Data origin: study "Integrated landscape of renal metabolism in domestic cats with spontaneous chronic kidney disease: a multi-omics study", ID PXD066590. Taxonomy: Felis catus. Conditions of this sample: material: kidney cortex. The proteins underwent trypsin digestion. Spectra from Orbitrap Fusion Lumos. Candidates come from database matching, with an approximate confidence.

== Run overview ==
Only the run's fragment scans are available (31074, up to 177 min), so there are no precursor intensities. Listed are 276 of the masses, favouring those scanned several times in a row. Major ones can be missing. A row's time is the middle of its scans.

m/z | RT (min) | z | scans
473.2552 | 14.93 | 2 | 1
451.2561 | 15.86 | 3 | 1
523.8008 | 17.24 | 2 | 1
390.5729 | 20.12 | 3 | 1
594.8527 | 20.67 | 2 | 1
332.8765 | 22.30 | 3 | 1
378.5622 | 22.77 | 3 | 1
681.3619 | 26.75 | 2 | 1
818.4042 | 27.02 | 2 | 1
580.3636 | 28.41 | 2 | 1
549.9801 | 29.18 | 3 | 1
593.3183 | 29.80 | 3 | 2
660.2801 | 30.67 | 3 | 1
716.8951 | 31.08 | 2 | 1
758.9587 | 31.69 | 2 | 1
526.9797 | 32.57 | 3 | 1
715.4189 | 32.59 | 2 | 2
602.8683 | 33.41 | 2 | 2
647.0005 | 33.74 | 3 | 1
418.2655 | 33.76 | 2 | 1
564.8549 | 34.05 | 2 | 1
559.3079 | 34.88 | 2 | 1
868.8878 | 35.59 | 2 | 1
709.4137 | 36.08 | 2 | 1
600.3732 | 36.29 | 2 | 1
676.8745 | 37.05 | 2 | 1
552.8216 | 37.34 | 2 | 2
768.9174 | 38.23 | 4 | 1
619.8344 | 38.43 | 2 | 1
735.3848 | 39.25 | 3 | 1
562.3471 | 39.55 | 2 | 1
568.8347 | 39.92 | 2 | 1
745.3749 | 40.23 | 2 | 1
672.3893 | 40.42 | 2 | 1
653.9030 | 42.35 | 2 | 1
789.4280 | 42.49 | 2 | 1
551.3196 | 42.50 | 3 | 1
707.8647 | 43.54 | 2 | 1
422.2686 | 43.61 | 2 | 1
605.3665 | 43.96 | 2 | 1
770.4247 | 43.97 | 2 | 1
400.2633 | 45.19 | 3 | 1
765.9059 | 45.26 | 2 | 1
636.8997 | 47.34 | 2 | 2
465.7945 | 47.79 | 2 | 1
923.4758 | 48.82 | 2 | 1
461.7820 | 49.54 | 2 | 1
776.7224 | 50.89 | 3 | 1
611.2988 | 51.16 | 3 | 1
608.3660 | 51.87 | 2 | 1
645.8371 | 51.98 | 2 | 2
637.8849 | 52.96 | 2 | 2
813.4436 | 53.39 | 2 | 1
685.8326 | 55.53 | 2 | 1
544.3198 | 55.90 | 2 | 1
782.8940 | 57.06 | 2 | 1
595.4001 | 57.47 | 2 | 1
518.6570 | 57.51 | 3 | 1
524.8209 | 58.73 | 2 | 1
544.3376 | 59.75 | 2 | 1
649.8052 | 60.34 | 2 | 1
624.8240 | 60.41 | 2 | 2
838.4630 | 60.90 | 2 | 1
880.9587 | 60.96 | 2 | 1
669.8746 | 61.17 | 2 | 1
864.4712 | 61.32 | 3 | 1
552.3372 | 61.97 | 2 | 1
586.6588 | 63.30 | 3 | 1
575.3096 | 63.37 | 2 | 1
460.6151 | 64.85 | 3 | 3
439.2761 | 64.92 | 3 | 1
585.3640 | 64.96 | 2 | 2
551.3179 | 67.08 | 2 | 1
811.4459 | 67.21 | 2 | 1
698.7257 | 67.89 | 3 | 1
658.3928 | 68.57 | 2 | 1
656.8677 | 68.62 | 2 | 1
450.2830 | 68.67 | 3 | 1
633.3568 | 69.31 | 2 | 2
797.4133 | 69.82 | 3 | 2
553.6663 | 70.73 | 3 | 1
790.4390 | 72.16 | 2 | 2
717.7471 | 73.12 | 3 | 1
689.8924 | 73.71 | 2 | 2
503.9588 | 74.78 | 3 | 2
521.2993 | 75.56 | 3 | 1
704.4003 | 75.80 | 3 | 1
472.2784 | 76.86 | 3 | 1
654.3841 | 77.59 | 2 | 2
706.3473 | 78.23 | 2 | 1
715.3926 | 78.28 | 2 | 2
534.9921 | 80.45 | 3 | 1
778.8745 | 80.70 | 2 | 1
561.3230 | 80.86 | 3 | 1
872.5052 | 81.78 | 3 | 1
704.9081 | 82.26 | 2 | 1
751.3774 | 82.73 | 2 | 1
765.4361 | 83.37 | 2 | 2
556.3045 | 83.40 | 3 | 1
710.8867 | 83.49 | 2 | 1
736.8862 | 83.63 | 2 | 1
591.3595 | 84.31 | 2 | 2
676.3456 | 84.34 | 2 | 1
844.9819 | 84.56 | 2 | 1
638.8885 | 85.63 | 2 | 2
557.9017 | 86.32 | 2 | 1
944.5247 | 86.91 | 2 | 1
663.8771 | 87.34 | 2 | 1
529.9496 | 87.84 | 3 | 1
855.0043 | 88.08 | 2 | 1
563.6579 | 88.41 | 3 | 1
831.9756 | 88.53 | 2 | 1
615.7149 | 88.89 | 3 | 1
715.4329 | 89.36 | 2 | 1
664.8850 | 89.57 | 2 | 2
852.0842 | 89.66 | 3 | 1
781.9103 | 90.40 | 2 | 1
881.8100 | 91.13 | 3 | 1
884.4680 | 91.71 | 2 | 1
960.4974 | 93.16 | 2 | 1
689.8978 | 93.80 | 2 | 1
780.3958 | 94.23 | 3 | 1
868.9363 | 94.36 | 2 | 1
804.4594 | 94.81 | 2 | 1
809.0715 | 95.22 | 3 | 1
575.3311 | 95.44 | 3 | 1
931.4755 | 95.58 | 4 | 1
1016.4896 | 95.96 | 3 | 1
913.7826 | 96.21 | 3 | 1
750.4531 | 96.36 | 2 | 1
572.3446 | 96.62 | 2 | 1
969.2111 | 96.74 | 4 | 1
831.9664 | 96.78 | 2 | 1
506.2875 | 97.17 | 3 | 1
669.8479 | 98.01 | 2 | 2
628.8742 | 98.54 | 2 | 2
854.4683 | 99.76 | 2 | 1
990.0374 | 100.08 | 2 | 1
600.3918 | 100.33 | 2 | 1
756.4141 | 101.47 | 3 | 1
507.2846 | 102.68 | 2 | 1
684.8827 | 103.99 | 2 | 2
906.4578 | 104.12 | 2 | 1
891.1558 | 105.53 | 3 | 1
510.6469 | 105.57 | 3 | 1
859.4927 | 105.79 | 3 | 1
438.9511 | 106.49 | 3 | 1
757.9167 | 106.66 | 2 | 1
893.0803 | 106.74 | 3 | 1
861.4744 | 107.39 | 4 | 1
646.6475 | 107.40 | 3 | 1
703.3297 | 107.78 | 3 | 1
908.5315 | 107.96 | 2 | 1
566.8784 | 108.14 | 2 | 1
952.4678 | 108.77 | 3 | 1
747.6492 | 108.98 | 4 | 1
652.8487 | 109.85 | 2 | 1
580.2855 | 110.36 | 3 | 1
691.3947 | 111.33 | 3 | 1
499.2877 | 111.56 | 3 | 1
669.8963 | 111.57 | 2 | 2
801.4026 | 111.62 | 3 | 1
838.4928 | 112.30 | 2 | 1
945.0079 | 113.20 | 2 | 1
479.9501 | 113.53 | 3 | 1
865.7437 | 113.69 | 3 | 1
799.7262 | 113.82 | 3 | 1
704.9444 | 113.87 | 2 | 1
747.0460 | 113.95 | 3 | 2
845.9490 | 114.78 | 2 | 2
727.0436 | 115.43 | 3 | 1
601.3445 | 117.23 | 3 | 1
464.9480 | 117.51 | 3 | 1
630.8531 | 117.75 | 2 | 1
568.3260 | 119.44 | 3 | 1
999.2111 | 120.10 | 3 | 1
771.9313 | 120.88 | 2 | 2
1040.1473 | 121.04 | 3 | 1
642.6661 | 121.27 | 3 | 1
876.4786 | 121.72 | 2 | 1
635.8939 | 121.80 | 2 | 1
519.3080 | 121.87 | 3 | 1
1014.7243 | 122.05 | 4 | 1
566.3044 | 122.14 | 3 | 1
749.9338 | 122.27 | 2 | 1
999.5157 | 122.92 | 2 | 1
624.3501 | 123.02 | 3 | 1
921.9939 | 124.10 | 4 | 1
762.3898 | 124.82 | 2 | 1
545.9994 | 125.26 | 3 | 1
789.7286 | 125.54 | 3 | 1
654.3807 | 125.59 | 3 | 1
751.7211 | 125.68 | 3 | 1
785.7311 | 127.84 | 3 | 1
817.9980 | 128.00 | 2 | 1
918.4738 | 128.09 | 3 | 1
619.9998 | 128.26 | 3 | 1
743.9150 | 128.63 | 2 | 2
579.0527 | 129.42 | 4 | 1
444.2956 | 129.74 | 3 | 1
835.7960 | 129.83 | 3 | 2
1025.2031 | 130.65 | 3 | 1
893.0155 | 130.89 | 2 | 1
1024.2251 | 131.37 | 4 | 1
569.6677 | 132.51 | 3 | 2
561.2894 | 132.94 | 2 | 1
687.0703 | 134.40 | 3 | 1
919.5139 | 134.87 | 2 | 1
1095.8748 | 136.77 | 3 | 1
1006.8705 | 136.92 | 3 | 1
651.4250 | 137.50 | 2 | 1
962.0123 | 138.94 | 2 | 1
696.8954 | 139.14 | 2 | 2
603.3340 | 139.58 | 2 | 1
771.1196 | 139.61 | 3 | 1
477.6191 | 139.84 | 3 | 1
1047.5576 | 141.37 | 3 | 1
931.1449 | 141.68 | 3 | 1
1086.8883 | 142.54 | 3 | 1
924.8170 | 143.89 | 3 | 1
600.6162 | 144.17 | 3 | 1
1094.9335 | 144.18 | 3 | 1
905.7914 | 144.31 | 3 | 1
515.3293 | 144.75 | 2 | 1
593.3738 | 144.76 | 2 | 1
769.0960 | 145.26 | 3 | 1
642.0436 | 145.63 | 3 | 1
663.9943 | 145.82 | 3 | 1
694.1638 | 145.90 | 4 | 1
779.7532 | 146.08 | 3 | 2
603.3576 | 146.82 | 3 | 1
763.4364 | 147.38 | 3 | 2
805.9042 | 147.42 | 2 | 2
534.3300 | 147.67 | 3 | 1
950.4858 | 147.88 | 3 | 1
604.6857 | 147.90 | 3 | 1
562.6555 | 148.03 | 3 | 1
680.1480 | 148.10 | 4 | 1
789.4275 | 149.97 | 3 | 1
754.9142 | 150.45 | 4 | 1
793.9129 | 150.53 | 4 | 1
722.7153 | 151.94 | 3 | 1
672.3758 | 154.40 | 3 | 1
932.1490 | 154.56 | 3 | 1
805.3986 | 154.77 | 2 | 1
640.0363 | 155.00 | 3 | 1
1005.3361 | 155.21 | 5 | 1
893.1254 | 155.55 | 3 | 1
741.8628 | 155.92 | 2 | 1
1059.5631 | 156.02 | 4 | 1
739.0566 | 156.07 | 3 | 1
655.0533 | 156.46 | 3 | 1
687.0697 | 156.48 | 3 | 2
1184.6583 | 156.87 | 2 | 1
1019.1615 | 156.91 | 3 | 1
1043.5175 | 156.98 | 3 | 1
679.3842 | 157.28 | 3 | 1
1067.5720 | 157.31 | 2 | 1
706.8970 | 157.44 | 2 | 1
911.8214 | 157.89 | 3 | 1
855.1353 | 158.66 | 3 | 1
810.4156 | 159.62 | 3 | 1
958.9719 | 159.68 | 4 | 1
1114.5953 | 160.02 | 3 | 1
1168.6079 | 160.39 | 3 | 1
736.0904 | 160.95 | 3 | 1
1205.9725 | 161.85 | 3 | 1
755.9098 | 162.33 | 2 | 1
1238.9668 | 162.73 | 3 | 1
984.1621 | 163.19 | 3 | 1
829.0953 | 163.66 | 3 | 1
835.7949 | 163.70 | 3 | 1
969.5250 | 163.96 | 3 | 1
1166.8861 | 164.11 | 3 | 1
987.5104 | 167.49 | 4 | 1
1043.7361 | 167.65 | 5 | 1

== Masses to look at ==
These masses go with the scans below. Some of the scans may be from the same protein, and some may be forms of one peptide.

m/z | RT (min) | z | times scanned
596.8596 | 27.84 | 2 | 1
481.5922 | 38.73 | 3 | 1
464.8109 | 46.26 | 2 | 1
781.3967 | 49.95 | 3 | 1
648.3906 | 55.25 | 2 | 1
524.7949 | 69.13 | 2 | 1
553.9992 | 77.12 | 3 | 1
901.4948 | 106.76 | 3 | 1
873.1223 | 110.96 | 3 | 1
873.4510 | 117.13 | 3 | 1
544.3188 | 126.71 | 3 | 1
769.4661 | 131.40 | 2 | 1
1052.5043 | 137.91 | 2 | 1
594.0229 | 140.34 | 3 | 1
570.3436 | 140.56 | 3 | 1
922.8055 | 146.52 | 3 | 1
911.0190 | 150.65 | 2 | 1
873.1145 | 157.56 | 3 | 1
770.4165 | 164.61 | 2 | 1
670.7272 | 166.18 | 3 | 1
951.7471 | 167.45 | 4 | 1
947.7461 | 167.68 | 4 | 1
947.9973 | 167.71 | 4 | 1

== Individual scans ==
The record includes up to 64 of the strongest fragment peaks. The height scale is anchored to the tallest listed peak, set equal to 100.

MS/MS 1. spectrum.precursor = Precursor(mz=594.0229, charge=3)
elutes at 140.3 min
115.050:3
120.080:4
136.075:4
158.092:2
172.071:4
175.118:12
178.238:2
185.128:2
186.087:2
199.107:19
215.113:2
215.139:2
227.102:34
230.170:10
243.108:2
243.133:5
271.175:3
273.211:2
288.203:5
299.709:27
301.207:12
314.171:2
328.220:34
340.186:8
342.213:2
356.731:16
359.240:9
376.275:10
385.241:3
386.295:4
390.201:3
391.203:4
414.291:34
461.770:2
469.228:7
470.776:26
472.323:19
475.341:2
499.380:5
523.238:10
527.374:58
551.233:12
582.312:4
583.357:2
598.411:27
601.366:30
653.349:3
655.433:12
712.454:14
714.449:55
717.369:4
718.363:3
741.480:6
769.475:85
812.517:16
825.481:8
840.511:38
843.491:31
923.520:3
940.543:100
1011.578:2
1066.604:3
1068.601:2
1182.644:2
Proposed peptide: [TMT6plex]-ALIAGGGAPEIELALR
Chance of being right: 0.99
Source protein: T-complex protein 1 subunit delta (CCT4, A0ABI7VRY6)
Ions assigned:
940.543  y8
769.475  b7
527.374  b3
714.449  y6
840.511  b8
414.291  b2
227.102  PE internal
843.491  y7
601.366  y5
598.411  b4
470.776  y8++
472.323  y4
199.107  PE-CO internal
812.517  a8
712.454  b6
655.433  b5
175.118  y1
301.207  b1
230.170  cleaved tag
359.240  y3
340.186  PEI internal
825.481  y7-H2O
469.228  PEIE internal
741.480  a7
243.133  EI internal
499.380  a3
288.203  y2
386.295  a2
172.071  GGG internal
582.312  PEIEL internal
653.349  PEIELA internal
115.050  GG internal
271.175  y2-NH3
923.520  y8-NH3
1066.604  b10
186.087  AGG internal
243.108  AGGG internal
1182.644  y12
185.128  IA internal
1011.578  y9
215.139  EI-CO internal
342.213  y3-NH3
273.211  a1
1068.601  y10
158.092  y1-NH3
583.357  y5-H2O
461.770  y8-H2O++
314.171  ELA internal

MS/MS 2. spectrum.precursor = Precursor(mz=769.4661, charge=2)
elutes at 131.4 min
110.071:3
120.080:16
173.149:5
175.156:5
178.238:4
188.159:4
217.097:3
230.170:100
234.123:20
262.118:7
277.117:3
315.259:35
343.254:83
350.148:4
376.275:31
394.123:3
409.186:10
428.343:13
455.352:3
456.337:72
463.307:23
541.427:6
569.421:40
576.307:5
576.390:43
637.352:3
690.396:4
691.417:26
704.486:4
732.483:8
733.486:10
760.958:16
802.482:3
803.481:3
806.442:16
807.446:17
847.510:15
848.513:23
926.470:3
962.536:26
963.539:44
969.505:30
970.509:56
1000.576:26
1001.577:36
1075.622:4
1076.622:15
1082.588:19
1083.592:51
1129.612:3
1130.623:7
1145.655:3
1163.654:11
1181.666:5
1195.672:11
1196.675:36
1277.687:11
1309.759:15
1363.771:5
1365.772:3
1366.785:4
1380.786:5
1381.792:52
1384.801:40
Proposed peptide: [TMT6plex]-LIIYDDLSK[TMT6plex]
Chance of being right: 0.99
Source protein: ATP synthase subunit alpha (ATP5F1A, A0ABI7YD11)
Ions assigned:
230.170  cleaved tag
343.254  b1
456.337  b2
576.390  y3
569.421  b3
315.259  a1
376.275  y1
969.505  y6
691.417  y4
962.536  b6
463.307  y2
1082.588  y7
806.442  y5
847.510  b5
428.343  a2
1195.672  y8
732.483  b4
541.427  a3
1075.622  b7
704.486  a4
394.123  YDD internal

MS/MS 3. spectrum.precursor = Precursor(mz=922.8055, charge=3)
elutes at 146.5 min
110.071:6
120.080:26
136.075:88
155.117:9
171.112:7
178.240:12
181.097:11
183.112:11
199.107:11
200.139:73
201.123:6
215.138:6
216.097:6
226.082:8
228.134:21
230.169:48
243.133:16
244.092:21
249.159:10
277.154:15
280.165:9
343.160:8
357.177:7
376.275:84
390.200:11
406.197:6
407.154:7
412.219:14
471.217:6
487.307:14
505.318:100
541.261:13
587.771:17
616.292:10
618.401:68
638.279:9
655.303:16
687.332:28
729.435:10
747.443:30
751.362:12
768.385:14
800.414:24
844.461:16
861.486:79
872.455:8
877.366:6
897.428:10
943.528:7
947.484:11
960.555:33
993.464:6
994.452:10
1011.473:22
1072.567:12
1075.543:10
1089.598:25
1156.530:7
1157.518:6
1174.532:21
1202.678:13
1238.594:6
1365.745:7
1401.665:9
Proposed peptide: NIPTVNENLENYYLEVNELEK[TMT6plex]
Chance of being right: 0.90
Also possible: NIPTVNENELNYYLEVNELEK[TMT6plex], probability 0.10
Two adjacent residues could be the other way round.
Source protein: Lumican (LUM, A0ABI7X670)
Ions assigned, taking the likeliest candidate:
505.318  y2
136.075  immonium Y
376.275  y1
861.486  y5
200.139  a2
618.401  y3
230.169  cleaved tag
960.555  y6
747.443  y4
1089.598  y7
244.092  NE internal
228.134  b2
844.461  y5-NH3
243.133  LE internal
655.303  PTVNEN internal
277.154  YL internal
412.219  PTVN internal
768.385  b7
487.307  y2-H2O
1202.678  y8
541.261  PTVNE internal
751.362  b7-NH3
1072.567  y7-NH3
199.107  PT internal
183.112  TV-H2O internal
181.097  PT-H2O internal
249.159  YL-CO internal
729.435  y4-H2O
1401.665  b12
226.082  NE-H2O internal
343.160  VNE internal
943.528  y6-NH3
171.112  PT-CO internal
407.154  ENY internal
357.177  ENL internal
1365.745  y9
406.197  YLE internal
471.217  NENL internal
1238.594  b11
215.138  LE-CO internal
201.123  TV internal
216.097  NE-CO internal

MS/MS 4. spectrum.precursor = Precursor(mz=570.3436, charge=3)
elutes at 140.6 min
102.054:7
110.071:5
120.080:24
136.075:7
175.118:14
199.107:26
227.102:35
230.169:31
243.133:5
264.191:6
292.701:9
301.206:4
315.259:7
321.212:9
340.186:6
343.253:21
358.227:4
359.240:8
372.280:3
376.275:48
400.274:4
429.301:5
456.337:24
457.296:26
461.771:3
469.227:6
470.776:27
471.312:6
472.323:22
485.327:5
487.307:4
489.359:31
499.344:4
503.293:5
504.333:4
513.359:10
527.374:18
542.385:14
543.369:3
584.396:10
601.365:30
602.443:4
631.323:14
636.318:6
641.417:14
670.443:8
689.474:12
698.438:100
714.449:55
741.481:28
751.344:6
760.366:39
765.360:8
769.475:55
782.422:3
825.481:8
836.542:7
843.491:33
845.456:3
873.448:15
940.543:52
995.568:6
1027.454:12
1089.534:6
Compared with scan 1, the neutral mass is about 71.04 Da lighter. The peaks in common include scan 1's y1, y3, y4, y5, y6, y7, y8 and y8++. Shifted by that mass: that scan's b2 to 343.253 (b1 here), b3 to 456.337 (b2 here), b4 to 527.374 (b3 here), b5 to 584.396 (b4 here), b6 to 641.417 (b5 here).
Proposed peptide: [TMT6plex]-LIAGGGAPEIELALR
Chance of being right: 0.99
Source protein: T-complex protein 1 subunit delta (CCT4, A0ABI7VRY6)
Ions assigned:
698.438  b6
714.449  y6
769.475  b7
940.543  y8
227.102  PE internal
843.491  y7
230.169  cleaved tag
601.365  y5
741.481  a7
470.776  y8++
199.107  PE-CO internal
456.337  b2
472.323  y4
343.253  b1
527.374  b3
641.417  b5
175.118  y1
584.396  b4
359.240  y3
670.443  a6
825.481  y7-H2O
315.259  a1
102.054  immonium E
469.227  PEIE internal
995.568  b9
340.186  PEI internal
243.133  EI internal
461.771  y8-H2O++

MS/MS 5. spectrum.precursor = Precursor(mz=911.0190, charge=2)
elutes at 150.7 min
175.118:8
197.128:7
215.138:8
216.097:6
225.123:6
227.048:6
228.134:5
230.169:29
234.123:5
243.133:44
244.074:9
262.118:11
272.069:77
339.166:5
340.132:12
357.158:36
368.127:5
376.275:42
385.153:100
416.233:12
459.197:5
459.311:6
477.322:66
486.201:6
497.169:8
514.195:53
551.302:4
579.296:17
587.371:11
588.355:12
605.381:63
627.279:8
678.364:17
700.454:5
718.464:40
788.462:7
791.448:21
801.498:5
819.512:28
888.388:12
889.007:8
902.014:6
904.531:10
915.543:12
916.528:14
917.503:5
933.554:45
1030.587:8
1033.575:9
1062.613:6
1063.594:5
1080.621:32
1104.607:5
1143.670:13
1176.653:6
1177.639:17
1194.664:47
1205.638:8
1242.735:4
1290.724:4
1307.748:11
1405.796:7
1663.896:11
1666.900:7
Proposed peptide: [TMT6plex]-GEYVLLEATLTNLR
Chance of being right: 0.90
Source protein: Sushi domain containing 2 (SUSD2, A0ABI7ZJR8)
Ions assigned:
230.169  cleaved tag
791.448  b5
579.296  b3
678.364  b4
1143.670  y10
416.233  b2
904.531  b6
1033.575  b7
1030.587  y9
175.118  y1
788.462  y7
1405.796  y12
902.014  prec-H2O++
1104.607  b8
917.503  y8
551.302  a3
1242.735  y11

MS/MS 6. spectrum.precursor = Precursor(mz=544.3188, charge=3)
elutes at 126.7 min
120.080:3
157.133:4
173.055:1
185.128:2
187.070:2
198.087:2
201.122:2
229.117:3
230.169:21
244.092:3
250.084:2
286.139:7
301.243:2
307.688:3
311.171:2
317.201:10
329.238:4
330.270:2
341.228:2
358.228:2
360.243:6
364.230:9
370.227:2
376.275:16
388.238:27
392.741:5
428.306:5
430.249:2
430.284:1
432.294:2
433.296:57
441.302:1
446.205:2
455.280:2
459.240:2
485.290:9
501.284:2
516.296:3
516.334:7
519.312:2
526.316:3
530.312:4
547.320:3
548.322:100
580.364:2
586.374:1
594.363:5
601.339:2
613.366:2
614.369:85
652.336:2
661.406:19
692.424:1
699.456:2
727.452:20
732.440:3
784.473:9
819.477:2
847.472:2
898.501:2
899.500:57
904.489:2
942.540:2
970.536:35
Proposed peptide: [TMT6plex]-VVDALGN[Deamidated]AIDGK[TMT6plex]
Chance of being right: 0.99
Source protein: ATP synthase subunit alpha (ATP5F1A, A0ABI7YD11)
Ions assigned:
548.322  y3
614.369  b4
433.296  y2
899.500  b7
970.536  b8
230.169  cleaved tag
727.452  b5
661.406  y4
376.275  y1
784.473  b6
286.139  VDA internal
428.306  b2
329.238  b1
530.312  y3-H2O
157.133  AL-CO internal
732.440  y5
244.092  GN[Deamidated]A internal
229.117  ID internal
904.489  y7
942.540  a8
301.243  a1
185.128  AL internal
699.456  a5
187.070  DA internal
847.472  y6
201.122  ID-CO internal
586.374  a4
173.055  GN[Deamidated] internal

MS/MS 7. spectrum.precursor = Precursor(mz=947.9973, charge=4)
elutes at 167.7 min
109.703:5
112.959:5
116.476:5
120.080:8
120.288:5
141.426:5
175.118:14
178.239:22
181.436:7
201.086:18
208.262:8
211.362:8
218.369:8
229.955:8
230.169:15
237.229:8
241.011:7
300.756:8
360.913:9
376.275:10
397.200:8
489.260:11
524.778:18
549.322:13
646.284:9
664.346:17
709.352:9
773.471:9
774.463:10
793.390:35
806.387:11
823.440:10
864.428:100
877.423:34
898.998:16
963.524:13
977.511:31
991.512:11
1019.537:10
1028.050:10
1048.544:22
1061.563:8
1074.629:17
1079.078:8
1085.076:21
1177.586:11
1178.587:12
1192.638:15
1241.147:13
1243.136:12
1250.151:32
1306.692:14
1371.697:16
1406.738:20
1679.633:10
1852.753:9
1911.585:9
Proposed peptide: [TMT6plex]-TAFDEAIAELDTLNEESYK[TMT6plex]DSTLIMQLLR selected as M+1
Chance of being right: 0.55
Also possible: [TMT6plex]-TAFDEAIAELDTLN[Deamidated]EESYK[TMT6plex]DSTLIMQLLR, probability 0.30
The extra dalton could be deamidation or an isotope peak.
Source protein: 14-3-3 domain-containing protein (YWHAB, A0ABI7YDN1)
Ions assigned, taking the likeliest candidate:
864.428  b6
793.390  b5
977.511  b7
1048.544  b8
1085.076  y16++
201.086  EA internal
664.346  b4
1074.629  y9
898.998  y13++
230.169  cleaved tag
175.118  y1
1241.147  y19-NH3++
963.524  y14++
549.322  b3
1178.587  b9 isotope
1177.586  b9
1028.050  y15++
1019.537  y15-NH3++
773.471  y6
120.080  immonium F

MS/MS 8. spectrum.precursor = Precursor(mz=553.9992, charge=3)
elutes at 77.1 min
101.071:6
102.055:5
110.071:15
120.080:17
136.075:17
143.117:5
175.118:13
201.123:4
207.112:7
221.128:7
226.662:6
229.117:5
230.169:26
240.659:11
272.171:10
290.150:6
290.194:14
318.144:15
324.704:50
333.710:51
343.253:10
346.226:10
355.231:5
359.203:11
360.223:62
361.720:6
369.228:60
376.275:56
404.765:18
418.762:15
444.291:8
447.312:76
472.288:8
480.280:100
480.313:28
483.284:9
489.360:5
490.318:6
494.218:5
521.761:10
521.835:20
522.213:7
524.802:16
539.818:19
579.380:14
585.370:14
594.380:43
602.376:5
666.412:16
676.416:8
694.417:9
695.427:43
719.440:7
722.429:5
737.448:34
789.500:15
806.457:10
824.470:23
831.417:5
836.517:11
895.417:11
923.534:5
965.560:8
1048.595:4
Proposed peptide: [TMT6plex]-LHVSAVETFAK[TMT6plex]
Chance of being right: 0.99
Source protein: Tetratricopeptide repeat protein 38 (TTC38, A0ABI8A2M0)
Ions assigned:
447.312  y2
360.223  b5-H2O++
369.228  b5++
376.275  y1
333.710  b4++
324.704  b4-H2O++
594.380  y3
695.427  y4
737.448  b5
480.313  b2
230.169  cleaved tag
824.470  y5
120.080  immonium F
666.412  b4
524.802  b8-H2O++
110.071  immonium H
418.762  b6++
579.380  b3
290.194  b3++
240.659  b2++
836.517  b6
343.253  b1
806.457  y5-H2O
483.284  b7++
965.560  b7
719.440  b5-H2O
923.534  y6
229.117  VE internal
102.055  immonium E
201.123  VE-CO internal
1048.595  b8-H2O

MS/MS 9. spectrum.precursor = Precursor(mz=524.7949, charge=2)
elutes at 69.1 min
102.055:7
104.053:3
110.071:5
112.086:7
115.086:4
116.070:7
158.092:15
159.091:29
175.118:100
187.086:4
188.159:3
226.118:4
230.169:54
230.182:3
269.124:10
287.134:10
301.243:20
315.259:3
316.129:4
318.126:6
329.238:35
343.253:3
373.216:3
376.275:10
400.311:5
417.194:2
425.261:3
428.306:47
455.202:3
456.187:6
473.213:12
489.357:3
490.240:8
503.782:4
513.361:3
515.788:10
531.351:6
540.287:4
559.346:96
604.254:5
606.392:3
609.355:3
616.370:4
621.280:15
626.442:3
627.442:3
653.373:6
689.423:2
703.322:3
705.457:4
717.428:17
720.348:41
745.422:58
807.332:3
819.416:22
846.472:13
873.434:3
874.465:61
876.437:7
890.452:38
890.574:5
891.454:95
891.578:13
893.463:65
Proposed peptide: not identified

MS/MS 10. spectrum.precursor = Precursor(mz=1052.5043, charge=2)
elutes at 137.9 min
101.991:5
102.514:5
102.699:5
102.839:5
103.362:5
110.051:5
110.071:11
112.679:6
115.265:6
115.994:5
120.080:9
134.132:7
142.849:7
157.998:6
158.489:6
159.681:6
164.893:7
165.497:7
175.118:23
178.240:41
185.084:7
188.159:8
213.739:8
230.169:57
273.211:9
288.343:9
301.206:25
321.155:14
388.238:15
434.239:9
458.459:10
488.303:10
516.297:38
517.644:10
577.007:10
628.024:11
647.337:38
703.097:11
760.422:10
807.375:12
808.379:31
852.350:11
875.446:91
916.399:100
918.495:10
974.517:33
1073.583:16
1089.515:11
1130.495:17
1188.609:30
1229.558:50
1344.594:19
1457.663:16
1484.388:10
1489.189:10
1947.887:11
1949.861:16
Proposed peptide: [TMT6plex]-ASGAMLDVVDSC[Carbamidomethyl]SMLYR
Chance of being right: 0.99
Source protein: Tetratricopeptide repeat protein 38 (TTC38, A0ABI8A2M0)
Ions assigned:
916.399  y7
875.446  b7
230.169  cleaved tag
1229.558  y10
516.297  b4
647.337  b5
974.517  b8
1188.609  b10
301.206  b1
175.118  y1
1344.594  y11
1130.495  y9
1073.583  b9
1457.663  y12
388.238  b2
321.155  y2-NH3
760.422  b6
488.303  a4
273.211  a1
434.239  y3-NH3

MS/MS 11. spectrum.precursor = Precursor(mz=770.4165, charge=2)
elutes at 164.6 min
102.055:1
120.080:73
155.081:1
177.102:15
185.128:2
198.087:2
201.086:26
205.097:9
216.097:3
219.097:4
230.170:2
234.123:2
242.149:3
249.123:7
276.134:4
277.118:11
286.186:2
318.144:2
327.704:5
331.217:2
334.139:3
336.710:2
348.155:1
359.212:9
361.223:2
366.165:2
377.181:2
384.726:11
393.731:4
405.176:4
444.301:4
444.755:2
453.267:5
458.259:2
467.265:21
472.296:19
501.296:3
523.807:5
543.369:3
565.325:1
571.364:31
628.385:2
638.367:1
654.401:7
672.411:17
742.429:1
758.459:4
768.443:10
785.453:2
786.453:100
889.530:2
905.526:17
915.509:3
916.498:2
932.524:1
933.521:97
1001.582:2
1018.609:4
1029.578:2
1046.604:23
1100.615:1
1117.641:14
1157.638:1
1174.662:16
Proposed peptide: [TMT6plex]-EIVTNFLAGFEA
Chance of being right: 0.99
Source protein: ATP synthase subunit alpha (ATP5F1A, A0ABI7YD11)
Ions assigned:
786.453  b5
933.521  b6
120.080  immonium F
571.364  b3
201.086  y2-H2O
1046.604  b7
472.296  b2
672.411  b4
905.526  a6
1174.662  b9
177.102  GF-CO internal
1117.641  b8
277.118  FE internal
768.443  b5-H2O
205.097  GF internal
359.212  b1
654.401  b4-H2O
249.123  FE-CO internal
219.097  y2
758.459  a5
276.134  AGF internal
405.176  y4-H2O
1018.609  a7
444.301  a2
334.139  GFE internal
216.097  TN internal
915.509  b6-H2O
242.149  LAG internal
543.369  a3
185.128  LA internal
198.087  TN-H2O internal
230.170  cleaved tag
916.498  b6-NH3
1029.578  b7-NH3
331.217  a1
366.165  y3
102.055  immonium E
348.155  y3-H2O
1157.638  b9-NH3
1100.615  b8-NH3

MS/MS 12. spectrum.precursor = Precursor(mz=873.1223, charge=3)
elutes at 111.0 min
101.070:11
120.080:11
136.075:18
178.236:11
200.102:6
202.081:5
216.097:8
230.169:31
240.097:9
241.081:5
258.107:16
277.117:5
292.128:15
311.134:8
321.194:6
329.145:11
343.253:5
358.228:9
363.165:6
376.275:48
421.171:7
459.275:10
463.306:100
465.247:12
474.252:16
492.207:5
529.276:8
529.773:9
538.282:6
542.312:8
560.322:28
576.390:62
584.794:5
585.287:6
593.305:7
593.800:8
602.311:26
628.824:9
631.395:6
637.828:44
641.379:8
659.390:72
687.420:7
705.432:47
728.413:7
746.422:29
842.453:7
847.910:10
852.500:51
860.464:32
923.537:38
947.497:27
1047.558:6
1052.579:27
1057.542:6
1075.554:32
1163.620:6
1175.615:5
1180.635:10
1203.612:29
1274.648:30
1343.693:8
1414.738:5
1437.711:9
Proposed peptide: [TMT6plex]-QTTVSNSQQAYQEAFEISK[TMT6plex]
Chance of being right: 0.99
Source protein: 14-3-3 domain-containing protein (YWHAB, A0ABI7YDN1)
Ions assigned:
463.306  y2
659.390  b4
576.390  y3
852.500  y5
376.275  y1
705.432  y4
923.537  y6
860.464  b6
1075.554  b8
230.169  cleaved tag
1274.648  b10
1203.612  b9
746.422  b5
560.322  b3
947.497  b7
1052.579  y7
136.075  immonium Y
258.107  QE internal
292.128  YQ internal
120.080  immonium F
329.145  QEA internal
101.070  immonium Q
1180.635  y8
459.275  b2
358.228  b1
240.097  QE-H2O internal
1437.711  b11
542.312  b3-H2O
311.134  QEA-H2O internal
1343.693  y9
641.379  b4-H2O
216.097  SQ internal
687.420  y4-H2O
728.413  b5-H2O
842.453  b6-H2O
421.171  YQE internal
631.395  a4
1057.542  b8-H2O
1163.620  y8-NH3
363.165  QAY internal
1047.558  a8
200.102  QA internal
202.081  SN internal
1414.738  y10
277.117  FE internal
492.207  AYQE internal
1175.615  a9

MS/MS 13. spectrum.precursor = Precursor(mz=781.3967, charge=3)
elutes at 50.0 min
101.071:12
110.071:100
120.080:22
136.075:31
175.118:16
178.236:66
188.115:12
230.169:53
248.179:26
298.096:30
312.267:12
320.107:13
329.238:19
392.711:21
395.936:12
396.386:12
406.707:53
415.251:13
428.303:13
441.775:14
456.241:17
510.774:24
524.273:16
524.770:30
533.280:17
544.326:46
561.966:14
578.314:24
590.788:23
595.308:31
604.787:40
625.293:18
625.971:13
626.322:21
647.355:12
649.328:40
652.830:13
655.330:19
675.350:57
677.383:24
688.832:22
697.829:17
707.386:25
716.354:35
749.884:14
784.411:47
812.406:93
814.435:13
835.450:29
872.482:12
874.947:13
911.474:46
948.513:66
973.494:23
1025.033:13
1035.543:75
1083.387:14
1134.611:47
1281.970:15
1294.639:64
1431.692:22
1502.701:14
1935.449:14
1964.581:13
Proposed peptide: [TMT6plex]-VDSSGHVHC[Carbamidomethyl]VSPLLYETGR
Chance of being right: 0.99
Source protein: Sushi domain containing 2 (SUSD2, A0ABI7ZJR8)
Ions assigned:
110.071  immonium H
812.406  b6
1035.543  y9
948.513  y8
1294.639  y11
675.350  b5
406.707  b6++
230.169  cleaved tag
784.411  a6
1134.611  y10
911.474  b7
604.787  b9++
716.354  y12++
136.075  immonium Y
298.096  HC[Carbamidomethyl] internal
524.770  b8++
1431.692  y12
688.832  b11-H2O++
329.238  b1
625.293  y5
456.241  b7++
697.829  b11++
175.118  y1
647.355  a5

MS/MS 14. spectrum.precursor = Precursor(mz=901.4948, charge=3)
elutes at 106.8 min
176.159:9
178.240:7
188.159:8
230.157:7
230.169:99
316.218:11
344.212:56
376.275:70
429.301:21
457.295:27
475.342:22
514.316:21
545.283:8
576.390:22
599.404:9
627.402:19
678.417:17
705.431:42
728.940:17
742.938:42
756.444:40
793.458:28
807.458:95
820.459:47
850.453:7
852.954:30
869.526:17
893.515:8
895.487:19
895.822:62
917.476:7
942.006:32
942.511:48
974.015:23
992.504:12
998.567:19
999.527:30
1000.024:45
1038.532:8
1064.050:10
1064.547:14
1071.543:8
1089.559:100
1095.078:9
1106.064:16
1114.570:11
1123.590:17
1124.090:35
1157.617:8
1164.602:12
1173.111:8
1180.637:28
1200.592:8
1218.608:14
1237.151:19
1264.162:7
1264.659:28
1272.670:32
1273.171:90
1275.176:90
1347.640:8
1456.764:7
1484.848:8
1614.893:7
Proposed peptide: [TMT6plex]-NLGLELEK[TMT6plex]EEPGDDETVK[TMT6plex]
Chance of being right: 0.99
Source protein: Small integral membrane protein 24 (SMIM24, A0ABI8AQ00)
Ions assigned:
1089.559  y8
230.169  cleaved tag
807.458  b10++
376.275  y1
895.822  prec-NH3+++
344.212  b1
942.511  b13++ isotope
820.459  y5
1000.024  b14++ isotope
742.938  b9++
705.431  y4
756.444  b5
1124.090  y16++ isotope
942.006  b13++
852.954  y11++
999.527  b14++
457.295  b2
974.015  y13++
475.342  y2
576.390  y3
514.316  b3
429.301  a2
895.487  prec-H2O+++
998.567  b7
627.402  b4
1123.590  y16++
869.526  b6
678.417  b8++
1218.608  y9
1064.547  b15++ isotope
992.504  y7
316.218  a1
1114.570  b16++
1064.050  b15++
599.404  a4
1095.078  y15++
545.283  y8++
1200.592  y9-H2O
1347.640  y10
1071.543  y8-H2O
1038.532  y14++
917.476  y12++

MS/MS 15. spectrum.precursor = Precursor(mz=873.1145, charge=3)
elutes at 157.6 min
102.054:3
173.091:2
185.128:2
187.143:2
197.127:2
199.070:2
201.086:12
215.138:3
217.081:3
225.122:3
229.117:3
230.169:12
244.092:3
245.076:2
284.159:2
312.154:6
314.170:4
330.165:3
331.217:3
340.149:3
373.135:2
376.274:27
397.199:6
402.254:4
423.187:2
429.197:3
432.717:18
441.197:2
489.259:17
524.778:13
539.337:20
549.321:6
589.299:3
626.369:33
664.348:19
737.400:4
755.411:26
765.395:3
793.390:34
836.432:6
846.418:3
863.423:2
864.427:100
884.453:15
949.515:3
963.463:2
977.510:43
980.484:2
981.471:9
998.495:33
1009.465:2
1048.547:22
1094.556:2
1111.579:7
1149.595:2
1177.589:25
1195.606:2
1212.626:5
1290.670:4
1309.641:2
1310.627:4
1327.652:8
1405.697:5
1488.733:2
Proposed peptide: [TMT6plex]-TAFDEAIAELDTLNEESYK[TMT6plex]
Chance of being right: 0.99
Source protein: 14-3-3 domain-containing protein (YWHAB, A0ABI7YDN1)
Ions assigned:
864.427  b6
977.510  b7
793.390  b5
626.369  y3
998.495  y6
376.274  y1
755.411  y4
1177.589  b9
1048.547  b8
539.337  y2
664.348  b4
884.453  y5
230.169  cleaved tag
201.086  EA internal
981.471  y6-NH3
1327.652  y9
1111.579  y7
549.321  b3
312.154  LDT-H2O internal
836.432  a6
1212.626  y8
1405.697  b11
402.254  b2
737.400  y4-H2O
314.170  EAI internal
1310.627  y9-NH3
1290.670  b10
217.081  DT internal
949.515  a7
765.395  a5
102.054  immonium E
429.197  DEAI internal
244.092  NE internal
330.165  LDT internal
215.138  TL internal
331.217  b1
846.418  b6-H2O
229.117  LD internal
980.484  y6-H2O
185.128  AI internal
199.070  DT-H2O internal
187.143  TL-CO internal
1094.556  y7-NH3
1309.641  y9-H2O
173.091  EA-CO internal
197.127  TL-H2O internal
1149.595  a9
1195.606  y8-NH3
1488.733  b12-H2O
373.135  NEE internal
245.076  DE internal

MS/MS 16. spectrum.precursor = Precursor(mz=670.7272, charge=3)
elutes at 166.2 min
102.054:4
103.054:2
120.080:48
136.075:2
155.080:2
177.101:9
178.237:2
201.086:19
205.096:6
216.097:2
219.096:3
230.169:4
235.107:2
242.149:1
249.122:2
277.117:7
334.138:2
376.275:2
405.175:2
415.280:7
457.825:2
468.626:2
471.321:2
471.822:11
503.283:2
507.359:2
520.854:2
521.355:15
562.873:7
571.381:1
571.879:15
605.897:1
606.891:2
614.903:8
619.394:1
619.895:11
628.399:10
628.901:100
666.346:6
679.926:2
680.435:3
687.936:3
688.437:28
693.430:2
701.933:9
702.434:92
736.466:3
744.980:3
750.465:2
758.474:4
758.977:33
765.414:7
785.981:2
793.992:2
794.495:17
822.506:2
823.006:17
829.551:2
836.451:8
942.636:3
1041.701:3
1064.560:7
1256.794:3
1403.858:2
Relative to scan 11, this peptide measures about 470.34 Da heavier. The peaks in common include that scan's y2. Shifted by that mass: scan 11's b1 to 829.551 (b3 here), b2 to 942.636 (b4 here), b3 to 1041.701 (b5 here), b5 to 1256.794 (b7 here), b6 to 1403.858 (b8 here).
Proposed peptide: [TMT6plex]-LK[TMT6plex]EIVTNFLAGFEA
Chance of being right: 0.99
Source protein: ATP synthase subunit alpha (ATP5F1A, A0ABI7YD11)
Ions assigned:
628.901  b7++
702.434  b8++
120.080  immonium F
758.977  b9++
201.086  y2-H2O
794.495  b10++
823.006  b11++
571.879  b6++
521.355  b5++
471.822  b4++
619.895  b7-H2O++
177.101  GF-CO internal
277.117  FE internal
562.873  b6-H2O++
415.280  b3++
205.096  GF internal
102.054  immonium E
230.169  cleaved tag
1256.794  b7
1041.701  b5
219.096  y2
942.636  b4
785.981  b10-NH3++
693.430  b8-H2O++
249.122  FE-CO internal
750.465  b9-NH3++
405.175  y4-H2O
334.138  GFE internal
216.097  TN internal
829.551  b3
1403.858  b8
242.149  LAG internal

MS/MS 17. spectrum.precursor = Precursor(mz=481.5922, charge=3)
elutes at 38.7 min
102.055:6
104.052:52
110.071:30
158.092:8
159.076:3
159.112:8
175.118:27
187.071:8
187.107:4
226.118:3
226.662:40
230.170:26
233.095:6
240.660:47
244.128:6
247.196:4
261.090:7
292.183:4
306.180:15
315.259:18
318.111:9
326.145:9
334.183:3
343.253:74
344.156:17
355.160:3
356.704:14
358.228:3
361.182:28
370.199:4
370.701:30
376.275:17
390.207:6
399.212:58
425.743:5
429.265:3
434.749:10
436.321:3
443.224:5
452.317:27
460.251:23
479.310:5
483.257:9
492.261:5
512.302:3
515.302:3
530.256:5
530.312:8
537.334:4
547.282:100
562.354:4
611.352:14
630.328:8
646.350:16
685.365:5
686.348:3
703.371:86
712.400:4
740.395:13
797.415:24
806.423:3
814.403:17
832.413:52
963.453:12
Proposed peptide: [TMT6plex]-LHMEGVSVGER
Chance of being right: 0.99
Source protein: Tetratricopeptide repeat protein 38 (TTC38, A0ABI8A2M0)
Ions assigned:
547.282  y5
703.371  y7
343.253  b1
399.212  b5++
104.052  immonium M
832.413  y8
240.660  b2++
370.701  b4++
110.071  immonium H
361.182  y3
452.317  a2
175.118  y1
230.170  cleaved tag
797.415  b5
460.251  y4
315.259  a1
814.403  y8-H2O
344.156  y3-NH3
646.350  y6
306.180  b3++
611.352  b3
740.395  b4
963.453  y9
318.111  MEG internal
483.257  b7-H2O++
159.112  VS-CO internal
187.071  EG internal
158.092  y1-NH3
261.090  ME internal
244.128  GVS internal
233.095  ME-CO internal
102.055  immonium E
390.207  b5-H2O++
530.256  y5-NH3
685.365  y7-H2O
443.224  y4-NH3
492.261  b7++
187.107  VS internal
712.400  a4
686.348  y7-NH3
159.076  EG-CO internal
226.118  GVS-H2O internal

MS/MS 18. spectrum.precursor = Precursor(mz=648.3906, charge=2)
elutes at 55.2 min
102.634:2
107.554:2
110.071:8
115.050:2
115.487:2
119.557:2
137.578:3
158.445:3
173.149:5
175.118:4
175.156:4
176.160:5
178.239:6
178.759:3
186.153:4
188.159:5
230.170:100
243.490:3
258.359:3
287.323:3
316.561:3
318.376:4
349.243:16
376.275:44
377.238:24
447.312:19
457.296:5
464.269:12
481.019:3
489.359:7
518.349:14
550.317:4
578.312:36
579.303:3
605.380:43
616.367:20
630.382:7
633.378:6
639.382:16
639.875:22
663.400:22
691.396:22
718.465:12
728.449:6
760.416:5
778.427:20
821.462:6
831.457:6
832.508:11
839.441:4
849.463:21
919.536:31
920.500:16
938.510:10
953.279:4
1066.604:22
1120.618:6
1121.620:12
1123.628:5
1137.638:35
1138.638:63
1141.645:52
Proposed peptide: [TMT6plex]-FSNISAAK[TMT6plex]
Chance of being right: 0.99
Source protein: T-complex protein 1 subunit delta (CCT4, A0ABI7VRY6)
Ions assigned:
230.170  cleaved tag
376.275  y1
605.380  y4
578.312  b3
919.536  y7
377.238  b1
691.396  b4
663.400  a4
639.875  prec-NH3++
849.463  b6
778.427  b5
447.312  y2
920.500  b7
349.243  a1
639.382  prec-H2O++
518.349  y3
464.269  b2
718.465  y5
832.508  y6
831.457  b6-H2O
760.416  b5-H2O
550.317  a3

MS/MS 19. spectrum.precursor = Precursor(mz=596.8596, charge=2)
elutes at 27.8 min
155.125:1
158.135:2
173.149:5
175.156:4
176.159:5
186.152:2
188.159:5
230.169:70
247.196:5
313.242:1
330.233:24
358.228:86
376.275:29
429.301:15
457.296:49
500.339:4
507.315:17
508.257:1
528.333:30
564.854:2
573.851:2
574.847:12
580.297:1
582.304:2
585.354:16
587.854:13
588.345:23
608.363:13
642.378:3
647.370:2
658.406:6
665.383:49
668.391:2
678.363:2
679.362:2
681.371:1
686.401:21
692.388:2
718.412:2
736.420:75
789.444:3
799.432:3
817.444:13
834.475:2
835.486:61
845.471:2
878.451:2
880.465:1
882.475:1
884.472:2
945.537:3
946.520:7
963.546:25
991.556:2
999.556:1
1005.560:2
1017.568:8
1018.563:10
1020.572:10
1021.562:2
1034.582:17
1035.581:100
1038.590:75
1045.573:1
Proposed peptide: [TMT6plex]-QVAGTMK[TMT6plex]
Chance of being right: 0.99
Source protein: ATP synthase subunit alpha (ATP5F1A, A0ABI7YD11)
Ions assigned:
358.228  b1
736.420  y5
230.169  cleaved tag
835.486  y6
457.296  b2
665.383  y4
528.333  b3
376.275  y1
330.233  a1
588.345  prec-NH3++
686.401  b5
507.315  y2
585.354  b4
429.301  a2
587.854  prec-H2O++
817.444  b6
608.363  y3
658.406  a5
500.339  a3
799.432  b6-H2O
789.444  a6
668.391  b5-H2O
718.412  y5-H2O
647.370  y4-H2O

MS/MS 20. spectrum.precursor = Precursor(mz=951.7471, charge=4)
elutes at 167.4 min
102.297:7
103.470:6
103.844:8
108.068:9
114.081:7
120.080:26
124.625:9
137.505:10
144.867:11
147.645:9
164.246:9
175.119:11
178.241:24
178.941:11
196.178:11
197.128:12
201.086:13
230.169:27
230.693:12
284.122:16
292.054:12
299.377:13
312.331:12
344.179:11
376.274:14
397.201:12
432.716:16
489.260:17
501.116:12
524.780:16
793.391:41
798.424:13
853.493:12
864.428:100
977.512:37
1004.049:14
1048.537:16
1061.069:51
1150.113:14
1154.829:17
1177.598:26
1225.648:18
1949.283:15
Relative to scan 15, the neutral mass is about 1186.64 Da heavier. Recurring here: that scan's b5, b6, b7 and b9.
Proposed peptide: [TMT6plex]-TAFDEAIAELDTLNEESYK[TMT6plex]DSTLIM[Oxidation]QLLR
Chance of being right: 0.60
Source protein: 14-3-3 domain-containing protein (YWHAB, A0ABI7YDN1), if the peptide is right
Ions assigned:
864.428  b6
793.391  b5
977.512  b7
230.169  cleaved tag
1177.598  b9
120.080  immonium F
175.119  y1

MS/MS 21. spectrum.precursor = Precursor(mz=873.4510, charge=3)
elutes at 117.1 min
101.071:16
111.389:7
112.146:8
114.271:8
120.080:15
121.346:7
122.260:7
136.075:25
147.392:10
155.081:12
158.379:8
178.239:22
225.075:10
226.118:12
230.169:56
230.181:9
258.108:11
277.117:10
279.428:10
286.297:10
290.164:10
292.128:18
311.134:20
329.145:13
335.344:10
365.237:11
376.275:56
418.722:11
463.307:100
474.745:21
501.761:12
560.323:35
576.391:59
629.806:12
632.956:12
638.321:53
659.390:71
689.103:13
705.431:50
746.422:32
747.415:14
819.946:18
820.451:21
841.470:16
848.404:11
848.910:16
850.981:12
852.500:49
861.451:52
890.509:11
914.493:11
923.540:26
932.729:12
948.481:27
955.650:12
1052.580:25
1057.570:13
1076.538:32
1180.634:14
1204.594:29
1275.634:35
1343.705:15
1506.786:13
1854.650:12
Compared with scan 12, this peptide measures about 0.99 Da heavier. Recurring here: that scan's y2, y3, y4, y5, y6, y7, y8 and y9. Shifted by that mass: scan 12's b6 to 861.451, b7 to 948.481, b8 to 1076.538, b9 to 1204.594, b10 to 1275.634.
Proposed peptide: [TMT6plex]-QTTVSN[Deamidated]SQQAYQEAFEISK[TMT6plex]
Chance of being right: 0.98
Source protein: 14-3-3 domain-containing protein (YWHAB, A0ABI7YDN1)
Ions assigned:
463.307  y2
659.390  b4
576.391  y3
230.169  cleaved tag
376.275  y1
861.451  b6
705.431  y4
852.500  y5
560.323  b3
1275.634  b10
1076.538  b8
746.422  b5
1204.594  b9
948.481  b7
923.540  y6
1052.580  y7
136.075  immonium Y
311.134  QEA-H2O internal
292.128  YQ internal
101.071  immonium Q
1343.705  y9
120.080  immonium F
1180.634  y8
329.145  QEA internal
258.108  QE internal
277.117  FE internal

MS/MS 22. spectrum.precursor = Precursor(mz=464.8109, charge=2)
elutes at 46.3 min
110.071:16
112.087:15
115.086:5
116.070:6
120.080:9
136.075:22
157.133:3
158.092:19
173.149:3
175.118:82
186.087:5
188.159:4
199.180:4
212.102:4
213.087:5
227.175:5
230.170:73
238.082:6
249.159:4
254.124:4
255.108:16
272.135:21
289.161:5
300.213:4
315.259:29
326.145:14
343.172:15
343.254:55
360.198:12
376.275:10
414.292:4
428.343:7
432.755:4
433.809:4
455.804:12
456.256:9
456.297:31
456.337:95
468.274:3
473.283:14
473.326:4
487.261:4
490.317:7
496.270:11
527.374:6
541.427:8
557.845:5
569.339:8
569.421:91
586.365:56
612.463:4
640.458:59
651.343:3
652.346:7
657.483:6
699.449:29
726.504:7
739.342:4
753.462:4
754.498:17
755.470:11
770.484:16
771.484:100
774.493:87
Proposed peptide: [TMT6plex]-LLLAGGR
Chance of being right: 0.90
Source protein: Actin related protein T2 (ACTRT2, A0ABI7YYB4)
Ions assigned:
456.337  b2
569.421  b3
175.118  y1
230.170  cleaved tag
640.458  b4
586.365  y6
343.254  b1
456.297  prec-NH3++
315.259  a1
272.135  y3-NH3
158.092  y1-NH3
754.498  b6
343.172  y4-NH3
112.087  immonium R-NH3
473.283  y5
455.804  prec-H2O++
360.198  y4
456.256  y5-NH3
541.427  a3
569.339  y6-NH3
428.343  a2
726.504  a6
227.175  LL internal
186.087  AGG internal
289.161  y3
612.463  a4
199.180  LL-CO internal

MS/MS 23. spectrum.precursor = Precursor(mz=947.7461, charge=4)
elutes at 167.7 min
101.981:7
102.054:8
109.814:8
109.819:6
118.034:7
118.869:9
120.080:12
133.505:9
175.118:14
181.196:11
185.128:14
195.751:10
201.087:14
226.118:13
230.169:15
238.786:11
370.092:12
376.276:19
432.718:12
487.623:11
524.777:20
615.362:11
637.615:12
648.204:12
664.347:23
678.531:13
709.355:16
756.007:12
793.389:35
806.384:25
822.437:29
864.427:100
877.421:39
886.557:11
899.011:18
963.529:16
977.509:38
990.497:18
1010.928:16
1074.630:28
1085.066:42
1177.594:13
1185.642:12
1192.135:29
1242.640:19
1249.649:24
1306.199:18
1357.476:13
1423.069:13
Relative to scan 15, this peptide measures about 1170.63 Da heavier. Recurring here: scan 15's b4, b5, b6, b7 and b9.
Proposed peptide: [TMT6plex]-TAFDEAIAELDTLNEESYK[TMT6plex]DSTLIMQLLR
Chance of being right: 0.90
Source protein: 14-3-3 domain-containing protein (YWHAB, A0ABI7YDN1)
Ions assigned:
864.427  b6
1085.066  y16++
977.509  b7
793.389  b5
1192.135  y18++
1074.630  y9
1249.649  y19++
664.347  b4
1306.199  y20++
899.011  y13++
963.529  y14++
230.169  cleaved tag
201.087  EA internal
175.118  y1
185.128  AI internal
1177.594  b9
120.080  immonium F
886.557  y7
102.054  immonium E

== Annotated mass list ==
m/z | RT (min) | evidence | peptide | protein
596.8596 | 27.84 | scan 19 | [TMT6plex]-QVAGTMK[TMT6plex] | ATP5F1A
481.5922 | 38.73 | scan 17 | [TMT6plex]-LHMEGVSVGER | TTC38
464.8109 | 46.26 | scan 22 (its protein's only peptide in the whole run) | [TMT6plex]-LLLAGGR | ACTRT2 (rests on one peptide)
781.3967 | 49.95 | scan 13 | [TMT6plex]-VDSSGHVHC[Carbamidomethyl]VSPLLYETGR | SUSD2
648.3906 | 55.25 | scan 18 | [TMT6plex]-FSNISAAK[TMT6plex] | CCT4
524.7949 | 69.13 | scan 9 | no label | -
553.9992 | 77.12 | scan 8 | [TMT6plex]-LHVSAVETFAK[TMT6plex] | TTC38
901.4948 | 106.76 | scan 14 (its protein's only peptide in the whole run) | [TMT6plex]-NLGLELEK[TMT6plex]EEPGDDETVK[TMT6plex] | SMIM24 (rests on one peptide)
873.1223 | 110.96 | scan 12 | [TMT6plex]-QTTVSNSQQAYQEAFEISK[TMT6plex] | YWHAB
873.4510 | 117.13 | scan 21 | [TMT6plex]-QTTVSN[Deamidated]SQQAYQEAFEISK[TMT6plex] | YWHAB
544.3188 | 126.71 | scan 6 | [TMT6plex]-VVDALGN[Deamidated]AIDGK[TMT6plex] | ATP5F1A
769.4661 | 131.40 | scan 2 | [TMT6plex]-LIIYDDLSK[TMT6plex] | ATP5F1A
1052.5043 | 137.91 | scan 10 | [TMT6plex]-ASGAMLDVVDSC[Carbamidomethyl]SMLYR | TTC38
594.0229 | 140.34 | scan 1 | [TMT6plex]-ALIAGGGAPEIELALR | CCT4
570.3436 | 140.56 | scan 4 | [TMT6plex]-LIAGGGAPEIELALR | CCT4
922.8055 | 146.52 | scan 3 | NIPTVNENLENYYLEVNELEK[TMT6plex] | LUM
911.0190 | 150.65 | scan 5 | [TMT6plex]-GEYVLLEATLTNLR | SUSD2
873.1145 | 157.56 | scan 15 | [TMT6plex]-TAFDEAIAELDTLNEESYK[TMT6plex] | YWHAB
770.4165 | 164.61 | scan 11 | [TMT6plex]-EIVTNFLAGFEA | ATP5F1A
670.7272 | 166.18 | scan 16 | [TMT6plex]-LK[TMT6plex]EIVTNFLAGFEA | ATP5F1A
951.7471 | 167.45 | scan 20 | [TMT6plex]-TAFDEAIAELDTLNEESYK[TMT6plex]DSTLIM[Oxidation]QLLR (uncertain) | YWHAB, if the peptide is right
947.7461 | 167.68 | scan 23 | [TMT6plex]-TAFDEAIAELDTLNEESYK[TMT6plex]DSTLIMQLLR | YWHAB
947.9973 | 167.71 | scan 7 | [TMT6plex]-TAFDEAIAELDTLNEESYK[TMT6plex]DSTLIMQLLR selected as M+1 (uncertain) | YWHAB

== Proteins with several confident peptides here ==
- Scans 1, 4 and 18: 3 peptides of T-complex protein 1 subunit delta (CCT4, A0ABI7VRY6). These scans cover residues 124-131 and 509-524 of its 628 residues.
- Scans 2, 6, 11, 16 and 19: 5 peptides of ATP synthase subunit alpha (ATP5F1A, A0ABI7YD11). These scans cover residues 150-161, 308-316, 428-434 and 540-553 of its 553 residues.
- Scans 5 and 13: 2 peptides of Sushi domain containing 2 (SUSD2, A0ABI7ZJR8). These scans cover residues 108-126 and 470-483 of its 823 residues.
- Scans 7, 12, 15, 21 and 23: 3 peptides of 14-3-3 domain-containing protein (YWHAB, A0ABI7YDN1). These scans cover residues 171-189 and 226-254 of its 276 residues. Scan 20 may belong here too.
- Scans 8, 10 and 17: 3 peptides of Tetratricopeptide repeat protein 38 (TTC38, A0ABI8A2M0). These scans cover residues 111-121 and 245-272 of its 429 residues.